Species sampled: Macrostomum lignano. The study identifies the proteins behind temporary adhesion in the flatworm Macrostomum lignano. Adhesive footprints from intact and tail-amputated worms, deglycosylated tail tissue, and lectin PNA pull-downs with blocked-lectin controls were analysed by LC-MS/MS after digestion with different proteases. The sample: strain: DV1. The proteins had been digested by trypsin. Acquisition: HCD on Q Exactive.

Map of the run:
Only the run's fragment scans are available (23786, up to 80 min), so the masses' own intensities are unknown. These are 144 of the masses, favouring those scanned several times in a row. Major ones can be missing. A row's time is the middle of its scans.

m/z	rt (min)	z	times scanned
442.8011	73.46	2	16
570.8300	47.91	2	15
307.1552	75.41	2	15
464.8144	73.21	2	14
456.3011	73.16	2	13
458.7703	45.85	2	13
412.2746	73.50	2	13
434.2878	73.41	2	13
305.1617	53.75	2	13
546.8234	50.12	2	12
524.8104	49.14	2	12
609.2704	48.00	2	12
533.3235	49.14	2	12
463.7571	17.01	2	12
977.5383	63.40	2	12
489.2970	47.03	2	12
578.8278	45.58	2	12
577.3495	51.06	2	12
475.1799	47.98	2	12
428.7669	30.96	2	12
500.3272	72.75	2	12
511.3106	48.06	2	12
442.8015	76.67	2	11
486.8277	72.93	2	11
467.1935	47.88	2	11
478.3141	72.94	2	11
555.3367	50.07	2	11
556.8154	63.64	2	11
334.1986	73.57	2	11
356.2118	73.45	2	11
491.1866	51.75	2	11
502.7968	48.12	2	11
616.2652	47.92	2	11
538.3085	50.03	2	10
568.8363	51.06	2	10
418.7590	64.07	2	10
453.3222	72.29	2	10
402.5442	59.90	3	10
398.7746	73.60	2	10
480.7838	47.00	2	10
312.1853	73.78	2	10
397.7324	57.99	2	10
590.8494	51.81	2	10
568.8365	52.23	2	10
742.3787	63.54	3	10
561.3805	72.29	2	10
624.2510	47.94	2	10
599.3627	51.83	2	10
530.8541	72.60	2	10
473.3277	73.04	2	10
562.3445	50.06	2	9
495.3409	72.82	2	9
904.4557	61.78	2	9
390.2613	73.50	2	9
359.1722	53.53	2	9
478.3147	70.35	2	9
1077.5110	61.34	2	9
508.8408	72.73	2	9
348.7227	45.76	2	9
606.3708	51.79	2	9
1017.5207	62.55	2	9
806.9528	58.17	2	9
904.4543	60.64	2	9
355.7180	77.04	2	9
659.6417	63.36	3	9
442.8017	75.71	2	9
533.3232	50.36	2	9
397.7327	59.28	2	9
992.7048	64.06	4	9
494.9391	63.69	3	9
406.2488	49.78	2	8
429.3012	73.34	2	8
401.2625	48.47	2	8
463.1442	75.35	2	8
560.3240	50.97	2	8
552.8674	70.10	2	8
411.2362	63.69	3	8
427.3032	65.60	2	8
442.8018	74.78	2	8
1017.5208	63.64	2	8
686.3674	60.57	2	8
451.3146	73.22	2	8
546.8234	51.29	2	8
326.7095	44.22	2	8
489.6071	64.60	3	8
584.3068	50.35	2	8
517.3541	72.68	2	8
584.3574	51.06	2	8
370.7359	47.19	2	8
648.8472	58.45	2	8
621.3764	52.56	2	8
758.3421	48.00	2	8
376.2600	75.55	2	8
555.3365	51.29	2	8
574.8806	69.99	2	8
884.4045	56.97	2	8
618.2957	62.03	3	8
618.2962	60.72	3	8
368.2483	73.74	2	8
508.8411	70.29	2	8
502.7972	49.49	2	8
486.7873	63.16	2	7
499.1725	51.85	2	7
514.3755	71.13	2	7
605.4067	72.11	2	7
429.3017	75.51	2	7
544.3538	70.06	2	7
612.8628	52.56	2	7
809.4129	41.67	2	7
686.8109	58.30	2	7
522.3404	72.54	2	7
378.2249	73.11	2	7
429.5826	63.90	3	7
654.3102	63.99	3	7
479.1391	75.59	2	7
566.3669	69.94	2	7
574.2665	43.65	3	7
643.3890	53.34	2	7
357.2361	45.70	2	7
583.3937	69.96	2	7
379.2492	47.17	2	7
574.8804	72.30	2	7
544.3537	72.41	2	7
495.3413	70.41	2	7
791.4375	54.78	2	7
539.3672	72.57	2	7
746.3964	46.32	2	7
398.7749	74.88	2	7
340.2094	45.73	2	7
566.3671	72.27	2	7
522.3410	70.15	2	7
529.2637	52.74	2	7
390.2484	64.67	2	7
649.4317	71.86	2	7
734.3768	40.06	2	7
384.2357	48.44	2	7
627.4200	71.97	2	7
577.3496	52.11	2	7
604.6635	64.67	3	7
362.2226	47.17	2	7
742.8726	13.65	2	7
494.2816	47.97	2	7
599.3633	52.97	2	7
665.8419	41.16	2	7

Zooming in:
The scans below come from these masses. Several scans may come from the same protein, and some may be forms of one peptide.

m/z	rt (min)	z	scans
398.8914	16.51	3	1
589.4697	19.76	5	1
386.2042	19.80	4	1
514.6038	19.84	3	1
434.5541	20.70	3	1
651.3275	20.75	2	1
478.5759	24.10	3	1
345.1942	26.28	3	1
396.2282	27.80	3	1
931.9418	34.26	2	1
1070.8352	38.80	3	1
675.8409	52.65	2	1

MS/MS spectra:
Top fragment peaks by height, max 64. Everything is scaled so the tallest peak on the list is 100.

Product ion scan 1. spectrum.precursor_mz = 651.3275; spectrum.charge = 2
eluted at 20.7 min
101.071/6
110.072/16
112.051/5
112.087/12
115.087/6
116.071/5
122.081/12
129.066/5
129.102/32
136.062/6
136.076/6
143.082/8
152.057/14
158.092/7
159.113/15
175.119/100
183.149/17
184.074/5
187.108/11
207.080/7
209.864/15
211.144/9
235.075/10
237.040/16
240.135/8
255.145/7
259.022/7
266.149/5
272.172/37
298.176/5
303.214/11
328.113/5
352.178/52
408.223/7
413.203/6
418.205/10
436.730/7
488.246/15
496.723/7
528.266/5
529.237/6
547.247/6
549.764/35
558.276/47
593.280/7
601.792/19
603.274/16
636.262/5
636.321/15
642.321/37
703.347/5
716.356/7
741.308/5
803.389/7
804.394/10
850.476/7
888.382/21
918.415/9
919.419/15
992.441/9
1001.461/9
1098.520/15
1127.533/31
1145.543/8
Ions assigned: 101.071 Imm-Q | 112.087 Imm-R-NH3 | 158.092 y1-NH3 | 159.113 a2 | 175.119 y1 | 183.149 int. PL-CO | 187.108 b2 | 211.144 int. PL | 266.149 b3-H2O | 298.176 int. SPL | 352.178 y5++ | 413.203 int. PLSD | 418.205 y3 | 529.237 y4-H2O | 547.247 y4 | 549.764 y9-NH3++ | 558.276 y9++ | 593.280 y10-NH3++ | 601.792 y10++ | 642.321 precursor-H2O++ | 703.347 y5 | 888.382 y7-NH3 | 1001.461 y8-NH3 | 1098.520 y9-NH3 | 1127.533 b10
Matches:
  VSPLSDREQDR (prob. 0.99)
Protein: SAP domain-containing protein (BOX15_Mlig015350g2, A0A267ET08)
Likely interfering peptide: M[+15.9949]SM[+15.9949]DSIDSEPR (2+, m/z 650.26): 235.075 b2 | 272.172 y2 | 488.246 y4 | 603.274 y5 | 716.356 y6 | 803.389 y7 | 918.415 y8

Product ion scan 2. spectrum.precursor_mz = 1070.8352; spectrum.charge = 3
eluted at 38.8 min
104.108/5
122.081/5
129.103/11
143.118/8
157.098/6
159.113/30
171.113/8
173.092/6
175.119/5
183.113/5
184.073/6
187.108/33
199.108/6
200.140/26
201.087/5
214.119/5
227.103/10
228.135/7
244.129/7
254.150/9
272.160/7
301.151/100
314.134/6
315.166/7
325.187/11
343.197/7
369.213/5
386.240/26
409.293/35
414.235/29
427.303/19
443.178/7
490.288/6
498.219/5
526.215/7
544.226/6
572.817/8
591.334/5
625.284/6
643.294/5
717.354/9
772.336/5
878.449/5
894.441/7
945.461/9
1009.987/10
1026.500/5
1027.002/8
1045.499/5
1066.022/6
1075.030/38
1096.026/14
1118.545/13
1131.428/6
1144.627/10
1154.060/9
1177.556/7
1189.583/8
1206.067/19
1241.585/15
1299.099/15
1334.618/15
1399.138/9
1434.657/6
Ions assigned: 143.118 a2 | 171.113 b2 | 175.119 y1 | 244.129 int. TAA | 254.150 b3-H2O | 272.160 b3 | 325.187 b4-H2O | 343.197 b4 | 386.240 a5 | 414.235 b5 | 572.817 y10++ | 945.461 y18++ | 1009.987 y19++ | 1045.499 y20++ | 1096.026 y21++ | 1144.627 y10 | 1177.556 y22++ | 1206.067 y23++ | 1241.585 y24++ | 1299.099 y25++ | 1334.618 y26++ | 1399.138 y27++ | 1434.657 y28++
Matches:
  AVTAAEADAGYTAESAAQESGDSRPAPSVFQR (prob. 0.90)
Protein: SAP domain-containing protein (BOX15_Mlig015350g2, A0A267ET08)

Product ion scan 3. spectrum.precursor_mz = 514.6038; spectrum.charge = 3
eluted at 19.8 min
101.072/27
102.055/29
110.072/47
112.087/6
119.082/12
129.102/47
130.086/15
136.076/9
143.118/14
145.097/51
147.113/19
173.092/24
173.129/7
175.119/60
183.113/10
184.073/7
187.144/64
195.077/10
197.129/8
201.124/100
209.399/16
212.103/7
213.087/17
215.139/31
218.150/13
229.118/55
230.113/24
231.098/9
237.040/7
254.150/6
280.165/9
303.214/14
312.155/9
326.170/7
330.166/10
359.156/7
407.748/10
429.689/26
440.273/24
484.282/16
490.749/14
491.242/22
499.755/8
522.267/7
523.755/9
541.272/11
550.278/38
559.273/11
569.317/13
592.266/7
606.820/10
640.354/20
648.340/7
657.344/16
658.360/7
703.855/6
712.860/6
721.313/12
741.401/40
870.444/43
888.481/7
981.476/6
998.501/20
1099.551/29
Ions assigned: 101.072 Imm-Q | 102.055 Imm-E | 110.072 Imm-H | 112.087 Imm-R-NH3 | 145.097 int. TA-CO | 173.092 int. TA | 175.119 y1 | 187.144 int. TL-CO | 197.129 int. TL-H2O | 201.124 a2 | 212.103 int. TQ-H2O | 213.087 int. ET-H2O | 215.139 int. TL | 229.118 b2 | 230.113 int. TQ | 231.098 int. ET | 303.214 y2 | 312.155 b3-H2O | 330.166 b3 | 359.156 int. TQE | 440.273 y3 | 490.749 y8-H2O++ | 491.242 y8-NH3++ | 499.755 y8++ | 541.272 y9-H2O++ | 550.278 y9++ | 569.317 y4 | 606.820 y10++ | 640.354 y5 | 648.340 y11-H2O++ | 657.344 y11++ | 712.860 y12-H2O++ | 741.401 y6 | 870.444 y7 | 981.476 y8-NH3 | 998.501 y8 | 1099.551 y9
Matches:
  VETLTQETAEHKR (prob. 0.99)
Protein: SAP domain-containing protein (BOX15_Mlig015350g2, A0A267ET08)

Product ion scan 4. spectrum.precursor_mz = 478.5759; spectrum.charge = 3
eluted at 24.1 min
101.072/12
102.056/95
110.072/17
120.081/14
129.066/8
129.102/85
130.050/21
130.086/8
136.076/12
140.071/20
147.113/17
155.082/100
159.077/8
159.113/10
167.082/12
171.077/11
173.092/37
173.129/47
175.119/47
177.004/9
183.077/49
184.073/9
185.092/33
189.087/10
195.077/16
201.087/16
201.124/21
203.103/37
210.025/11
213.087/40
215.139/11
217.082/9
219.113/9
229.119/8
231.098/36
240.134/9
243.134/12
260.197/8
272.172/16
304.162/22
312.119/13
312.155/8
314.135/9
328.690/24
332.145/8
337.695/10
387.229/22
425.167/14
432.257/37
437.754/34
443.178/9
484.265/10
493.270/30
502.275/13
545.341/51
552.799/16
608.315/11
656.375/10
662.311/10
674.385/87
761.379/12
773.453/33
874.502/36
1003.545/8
Ions assigned: 102.056 a1 | 173.092 a2 | 173.129 int. TV-CO | 175.119 y1 | 183.077 b2-H2O | 201.087 b2 | 201.124 int. TV | 203.103 int. ET-CO | 213.087 int. ET-H2O | 215.139 int. EL-CO | 229.119 int. VE | 231.098 int. ET | 243.134 int. EL | 304.162 y2 | 312.119 b3-H2O | 314.135 int. TET-H2O | 328.690 y5-H2O++ | 332.145 int. TET | 337.695 y5++ | 387.229 y6++ | 432.257 y3 | 437.754 y7++ | 493.270 y8-H2O++ | 502.275 y8++ | 545.341 y4 | 552.799 y9++ | 608.315 y10-H2O++ | 656.375 y5-H2O | 674.385 y5 | 773.453 y6 | 874.502 y7 | 1003.545 y8
Matches:
  EAETETVELKER (prob. 0.99)
Protein: SAP domain-containing protein (BOX15_Mlig015350g2, A0A267ET08)

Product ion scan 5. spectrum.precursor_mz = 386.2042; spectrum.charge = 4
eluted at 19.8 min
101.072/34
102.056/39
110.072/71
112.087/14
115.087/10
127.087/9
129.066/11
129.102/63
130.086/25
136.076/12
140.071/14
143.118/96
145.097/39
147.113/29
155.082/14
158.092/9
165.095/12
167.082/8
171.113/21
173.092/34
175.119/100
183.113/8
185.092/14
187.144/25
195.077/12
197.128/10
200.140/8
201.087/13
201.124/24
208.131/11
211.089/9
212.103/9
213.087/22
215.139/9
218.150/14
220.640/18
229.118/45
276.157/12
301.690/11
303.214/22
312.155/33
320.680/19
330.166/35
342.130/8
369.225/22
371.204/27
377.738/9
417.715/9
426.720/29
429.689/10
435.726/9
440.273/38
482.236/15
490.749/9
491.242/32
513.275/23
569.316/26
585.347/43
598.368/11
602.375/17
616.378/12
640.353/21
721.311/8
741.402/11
The same neutral mass as scan 3, at another charge and at about the same time. The peaks in common include that scan's b2, b3, y1, y2, y3, y4, y5 and y6.
Ions assigned: 101.072 Imm-Q | 102.056 Imm-E | 110.072 Imm-H | 112.087 Imm-R-NH3 | 145.097 int. TA-CO | 155.082 int. TA-H2O | 158.092 y1-NH3 | 173.092 int. TA | 175.119 y1 | 187.144 int. TL-CO | 197.128 int. TL-H2O | 201.087 int. AE | 201.124 a2 | 215.139 int. TL | 220.640 y3++ | 229.118 b2 | 276.157 y4-H2O++ | 303.214 y2 | 312.155 b3-H2O | 320.680 y5++ | 330.166 b3 | 371.204 y6++ | 426.720 y7-H2O++ | 435.726 y7++ | 440.273 y3 | 490.749 y8-H2O++ | 491.242 y8-NH3++ | 569.316 y4 | 640.353 y5 | 741.402 y6
Matches:
  VETLTQETAEHKR (prob. 0.99)
Protein: SAP domain-containing protein (BOX15_Mlig015350g2, A0A267ET08)

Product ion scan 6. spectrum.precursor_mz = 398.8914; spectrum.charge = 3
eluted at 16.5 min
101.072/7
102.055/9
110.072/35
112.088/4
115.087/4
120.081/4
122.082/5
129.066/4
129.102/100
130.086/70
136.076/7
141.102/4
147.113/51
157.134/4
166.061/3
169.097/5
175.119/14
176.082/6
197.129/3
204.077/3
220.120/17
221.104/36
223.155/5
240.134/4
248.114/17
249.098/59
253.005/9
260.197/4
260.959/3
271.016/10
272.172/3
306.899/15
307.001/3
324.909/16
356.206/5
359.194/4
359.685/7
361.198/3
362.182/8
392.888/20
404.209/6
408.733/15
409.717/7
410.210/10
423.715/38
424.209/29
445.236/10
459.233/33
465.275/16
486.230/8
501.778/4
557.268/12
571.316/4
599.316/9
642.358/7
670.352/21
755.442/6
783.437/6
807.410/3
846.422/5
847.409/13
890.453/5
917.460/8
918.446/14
Ions assigned: 101.072 a1 | 102.055 Imm-E | 110.072 Imm-H | 112.088 Imm-R-NH3 | 129.102 y1-H2O | 130.086 y1-NH3 | 147.113 y1 | 248.114 b2-H2O | 249.098 b2-NH3 | 260.197 y2 | 356.206 y9+++ | 359.194 b6-H2O++ | 359.685 b6-NH3++ | 361.198 b3-H2O | 362.182 b3-NH3 | 392.888 precursor-H2O+++ | 408.733 y7++ | 423.715 b7-H2O++ | 424.209 b7-NH3++ | 459.233 b8-H2O++ | 465.275 y8++ | 486.230 int. AREE | 571.316 y5-H2O | 846.422 b7-H2O | 847.409 b7-NH3 | 917.460 b8-H2O | 918.446 b8-NH3
Matches:
  QHIAREEAIK (prob. 0.90)
Protein: 60S ribosomal protein L11 (A0A1I8HJC5)

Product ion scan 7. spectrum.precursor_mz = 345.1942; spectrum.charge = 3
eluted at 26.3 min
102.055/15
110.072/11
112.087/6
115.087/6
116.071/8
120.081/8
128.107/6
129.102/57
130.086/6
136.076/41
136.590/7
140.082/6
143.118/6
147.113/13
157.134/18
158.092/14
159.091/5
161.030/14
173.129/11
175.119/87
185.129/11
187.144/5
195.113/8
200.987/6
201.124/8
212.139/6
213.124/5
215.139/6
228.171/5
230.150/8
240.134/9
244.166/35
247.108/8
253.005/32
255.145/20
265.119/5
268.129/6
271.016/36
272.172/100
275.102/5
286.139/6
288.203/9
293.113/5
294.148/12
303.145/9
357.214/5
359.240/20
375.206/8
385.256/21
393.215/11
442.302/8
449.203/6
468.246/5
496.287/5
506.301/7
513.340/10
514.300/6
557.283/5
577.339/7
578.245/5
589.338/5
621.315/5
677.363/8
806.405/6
Ions assigned: 102.055 Imm-E | 112.087 Imm-R-NH3 | 136.076 Imm-Y | 136.590 y2++ | 158.092 y1-NH3 | 175.119 y1 | 228.171 b2 | 255.145 y2-NH3 | 272.172 y2 | 357.214 b3 | 385.256 y3 | 496.287 y4-H2O | 514.300 y4 | 677.363 y5 | 806.405 y6
Matches:
  VKEYELPR (prob. 0.98)
Protein: 60S ribosomal protein L11 (A0A1I8HJC5)

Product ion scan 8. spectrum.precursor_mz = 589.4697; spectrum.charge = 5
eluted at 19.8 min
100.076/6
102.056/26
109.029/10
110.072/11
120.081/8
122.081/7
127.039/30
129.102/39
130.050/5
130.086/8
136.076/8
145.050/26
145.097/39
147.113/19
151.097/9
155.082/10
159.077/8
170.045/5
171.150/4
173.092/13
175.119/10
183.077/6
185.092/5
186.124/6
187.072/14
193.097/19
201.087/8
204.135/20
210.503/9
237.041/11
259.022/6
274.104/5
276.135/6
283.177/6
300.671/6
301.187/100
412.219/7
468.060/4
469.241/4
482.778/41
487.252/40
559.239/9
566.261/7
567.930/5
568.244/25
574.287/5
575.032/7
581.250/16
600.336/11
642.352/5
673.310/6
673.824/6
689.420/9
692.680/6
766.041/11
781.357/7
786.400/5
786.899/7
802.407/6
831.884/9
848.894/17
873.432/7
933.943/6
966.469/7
Ions assigned: 102.056 a1 | 173.092 a2 | 175.119 y1 | 183.077 b2-H2O | 201.087 b2 | 568.244 b12-NH3++ | 781.357 y14++ | 802.407 y7 | 831.884 y15++
Matches:
  EADPEKPGDAAAETSENDDAKESGEKPR (prob. 0.60)
Protein: SAP domain-containing protein (BOX15_Mlig015350g2, A0A267ET08), if the peptide is right

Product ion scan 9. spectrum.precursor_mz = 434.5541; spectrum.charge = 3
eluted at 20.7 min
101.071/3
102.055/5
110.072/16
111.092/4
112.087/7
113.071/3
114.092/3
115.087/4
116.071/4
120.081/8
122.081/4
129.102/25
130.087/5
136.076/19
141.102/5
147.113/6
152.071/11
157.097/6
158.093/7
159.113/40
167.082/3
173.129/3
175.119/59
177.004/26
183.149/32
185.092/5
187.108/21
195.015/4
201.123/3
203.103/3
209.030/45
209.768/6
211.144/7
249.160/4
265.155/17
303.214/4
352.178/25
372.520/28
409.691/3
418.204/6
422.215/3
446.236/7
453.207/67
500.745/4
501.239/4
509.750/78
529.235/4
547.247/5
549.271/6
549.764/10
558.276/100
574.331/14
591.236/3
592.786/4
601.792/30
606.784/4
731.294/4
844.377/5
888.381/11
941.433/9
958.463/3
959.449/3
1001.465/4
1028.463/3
Same neutral mass as scan 1, in a different charge state and at about the same time. Recurring here: that scan's b2, y1, y3, y4, y5++, y9++ and y10++.
Ions assigned: 101.071 Imm-Q | 102.055 Imm-E | 112.087 Imm-R-NH3 | 157.097 int. SP-CO | 158.093 y1-NH3 | 159.113 a2 | 167.082 int. SP-H2O | 173.129 int. LS-CO | 175.119 y1 | 183.149 int. PL-CO | 185.092 int. SP | 187.108 b2 | 201.123 int. LS | 211.144 int. PL | 352.178 y5++ | 372.520 y9+++ | 409.691 y6++ | 418.204 y3 | 453.207 y7++ | 500.745 y8-H2O++ | 501.239 y8-NH3++ | 509.750 y8++ | 529.235 y4-H2O | 547.247 y4 | 549.271 y9-H2O++ | 549.764 y9-NH3++ | 558.276 y9++ | 592.786 y10-H2O++ | 601.792 y10++ | 888.381 y7-NH3 | 1001.465 y8-NH3
Matches:
  VSPLSDREQDR (prob. 0.99)
Protein: SAP domain-containing protein (BOX15_Mlig015350g2, A0A267ET08)

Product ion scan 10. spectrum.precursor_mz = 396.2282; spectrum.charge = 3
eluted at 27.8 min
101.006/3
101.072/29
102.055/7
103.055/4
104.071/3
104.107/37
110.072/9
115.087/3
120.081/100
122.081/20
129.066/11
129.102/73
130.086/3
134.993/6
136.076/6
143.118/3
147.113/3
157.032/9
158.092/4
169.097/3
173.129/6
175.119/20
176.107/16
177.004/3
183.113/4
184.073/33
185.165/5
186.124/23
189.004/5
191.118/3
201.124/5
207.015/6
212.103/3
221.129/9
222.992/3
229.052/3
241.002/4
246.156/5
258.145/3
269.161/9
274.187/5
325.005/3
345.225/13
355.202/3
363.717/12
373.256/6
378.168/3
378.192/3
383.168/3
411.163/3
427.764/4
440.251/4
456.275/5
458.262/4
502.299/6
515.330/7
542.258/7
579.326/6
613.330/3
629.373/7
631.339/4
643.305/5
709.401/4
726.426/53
Ions assigned: 101.072 a2 | 120.081 Imm-F | 129.066 b2 | 158.092 y1-NH3 | 175.119 y1 | 186.124 int. GK | 212.103 int. PN | 246.156 y2 | 345.225 y3 | 355.202 y7-NH3++ | 363.717 y7++ | 427.764 y8++ | 456.275 y9++ | 515.330 y5 | 629.373 y6 | 709.401 y7-NH3 | 726.426 y7
Matches:
  GAFGKPNGLVAR (prob. 0.99)
Protein: P-type phospholipid transporter (A0A1I8JBR7)
Likely interfering peptide: KEVTVEEVVR (3+, m/z 396.56): 258.145 b2 | 274.187 y2 | 373.256 y3 | 458.262 b4 | 502.299 y4 | 631.339 y5

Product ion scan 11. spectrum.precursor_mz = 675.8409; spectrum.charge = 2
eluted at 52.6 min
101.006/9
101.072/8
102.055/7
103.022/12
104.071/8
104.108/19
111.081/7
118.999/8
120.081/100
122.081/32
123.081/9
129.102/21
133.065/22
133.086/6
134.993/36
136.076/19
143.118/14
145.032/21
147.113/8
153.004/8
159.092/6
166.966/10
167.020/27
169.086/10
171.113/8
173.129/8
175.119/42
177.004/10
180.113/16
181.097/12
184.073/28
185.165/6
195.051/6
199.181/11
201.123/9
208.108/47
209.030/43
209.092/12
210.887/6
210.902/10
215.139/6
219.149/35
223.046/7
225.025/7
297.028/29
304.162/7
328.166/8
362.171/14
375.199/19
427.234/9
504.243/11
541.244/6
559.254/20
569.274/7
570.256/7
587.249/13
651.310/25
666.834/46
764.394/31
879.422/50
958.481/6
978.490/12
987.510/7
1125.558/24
Ions assigned: 101.072 a1 | 102.055 Imm-E | 120.081 Imm-F | 175.119 y1 | 208.108 b2-H2O | 209.092 b2-NH3 | 304.162 y2 | 362.171 int. FVD | 375.199 y3 | 504.243 y4 | 569.274 b5-H2O | 570.256 b5-NH3 | 651.310 y5 | 666.834 precursor-H2O++ | 764.394 y6 | 879.422 y7 | 978.490 y8 | 1125.558 y9
Matches:
  QPFVDLFEAER (prob. 0.99)
Protein: SAP domain-containing protein (BOX15_Mlig015350g2, A0A267ET08)

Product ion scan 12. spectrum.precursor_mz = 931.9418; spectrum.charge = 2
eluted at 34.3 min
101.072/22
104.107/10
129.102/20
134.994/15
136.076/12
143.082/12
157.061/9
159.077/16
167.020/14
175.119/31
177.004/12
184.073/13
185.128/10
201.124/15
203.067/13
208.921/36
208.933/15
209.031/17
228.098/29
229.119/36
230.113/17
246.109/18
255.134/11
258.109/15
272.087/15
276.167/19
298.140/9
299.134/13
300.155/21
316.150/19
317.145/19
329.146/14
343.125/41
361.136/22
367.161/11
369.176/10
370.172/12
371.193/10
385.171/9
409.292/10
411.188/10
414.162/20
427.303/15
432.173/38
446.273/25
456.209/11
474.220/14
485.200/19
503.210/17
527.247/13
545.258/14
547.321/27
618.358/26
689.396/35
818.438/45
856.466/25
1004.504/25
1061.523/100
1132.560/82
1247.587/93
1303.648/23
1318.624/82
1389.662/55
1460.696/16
Ions assigned: 143.082 int. AA | 159.077 int. SA | 175.119 y1 | 201.124 a2 | 203.067 int. DS | 228.098 int. SSA-H2O | 229.119 b2 | 230.113 int. SAA | 246.109 int. SSA | 258.109 int. AAD | 276.167 y2 | 298.140 b3-H2O | 316.150 b3 | 317.145 int. SSAA | 329.146 int. AAAD | 361.136 int. DSSA | 385.171 b4-H2O | 446.273 y4 | 456.209 b5-H2O | 474.220 b5 | 527.247 b6-H2O | 545.258 b6 | 547.321 y5 | 618.358 y6 | 689.396 y7 | 818.438 y8 | 1004.504 y10 | 1061.523 y11 | 1132.560 y12 | 1247.587 y13 | 1318.624 y14 | 1389.662 y15 | 1460.696 y16
Matches:
  LDSSAAADAGADEAATGLTR (prob. 0.99)
Protein: SAP domain-containing protein (BOX15_Mlig015350g2, A0A267ET08)

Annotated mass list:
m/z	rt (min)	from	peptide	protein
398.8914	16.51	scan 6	QHIAREEAIK	60S ribosomal protein L11 (A0A1I8HJC5)
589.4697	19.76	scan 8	EADPEKPGDAAAETSENDDAKESGEKPR (uncertain)	SAP domain-containing protein (A0A267ET08), if the peptide is right
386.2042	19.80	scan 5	VETLTQETAEHKR	SAP domain-containing protein (A0A267ET08)
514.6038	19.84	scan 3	VETLTQETAEHKR	SAP domain-containing protein (A0A267ET08)
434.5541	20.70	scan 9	VSPLSDREQDR	SAP domain-containing protein (A0A267ET08)
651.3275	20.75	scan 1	VSPLSDREQDR	SAP domain-containing protein (A0A267ET08)
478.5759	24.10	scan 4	EAETETVELKER	SAP domain-containing protein (A0A267ET08)
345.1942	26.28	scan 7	VKEYELPR	60S ribosomal protein L11 (A0A1I8HJC5)
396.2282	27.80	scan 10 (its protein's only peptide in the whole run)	GAFGKPNGLVAR	P-type phospholipid transporter (A0A1I8JBR7) (rests on one peptide)
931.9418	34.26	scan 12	LDSSAAADAGADEAATGLTR	SAP domain-containing protein (A0A267ET08)
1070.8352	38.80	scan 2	AVTAAEADAGYTAESAAQESGDSRPAPSVFQR	SAP domain-containing protein (A0A267ET08)
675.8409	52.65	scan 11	QPFVDLFEAER	SAP domain-containing protein (A0A267ET08)

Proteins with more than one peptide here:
- Scans 1, 2, 3, 4, 5, 9, 11 and 12: 6 peptides of SAP domain-containing protein (BOX15_Mlig015350g2, A0A267ET08). These scans cover residues 504-514, 621-640, 707-738, 798-822 and 843-853 of its 921 residues. Scan 8 may belong here too.
- Scans 6 and 7: 2 peptides of 60S ribosomal protein L11 (A0A1I8HJC5). These scans cover residues 90-97 and 156-165 of its 351 residues.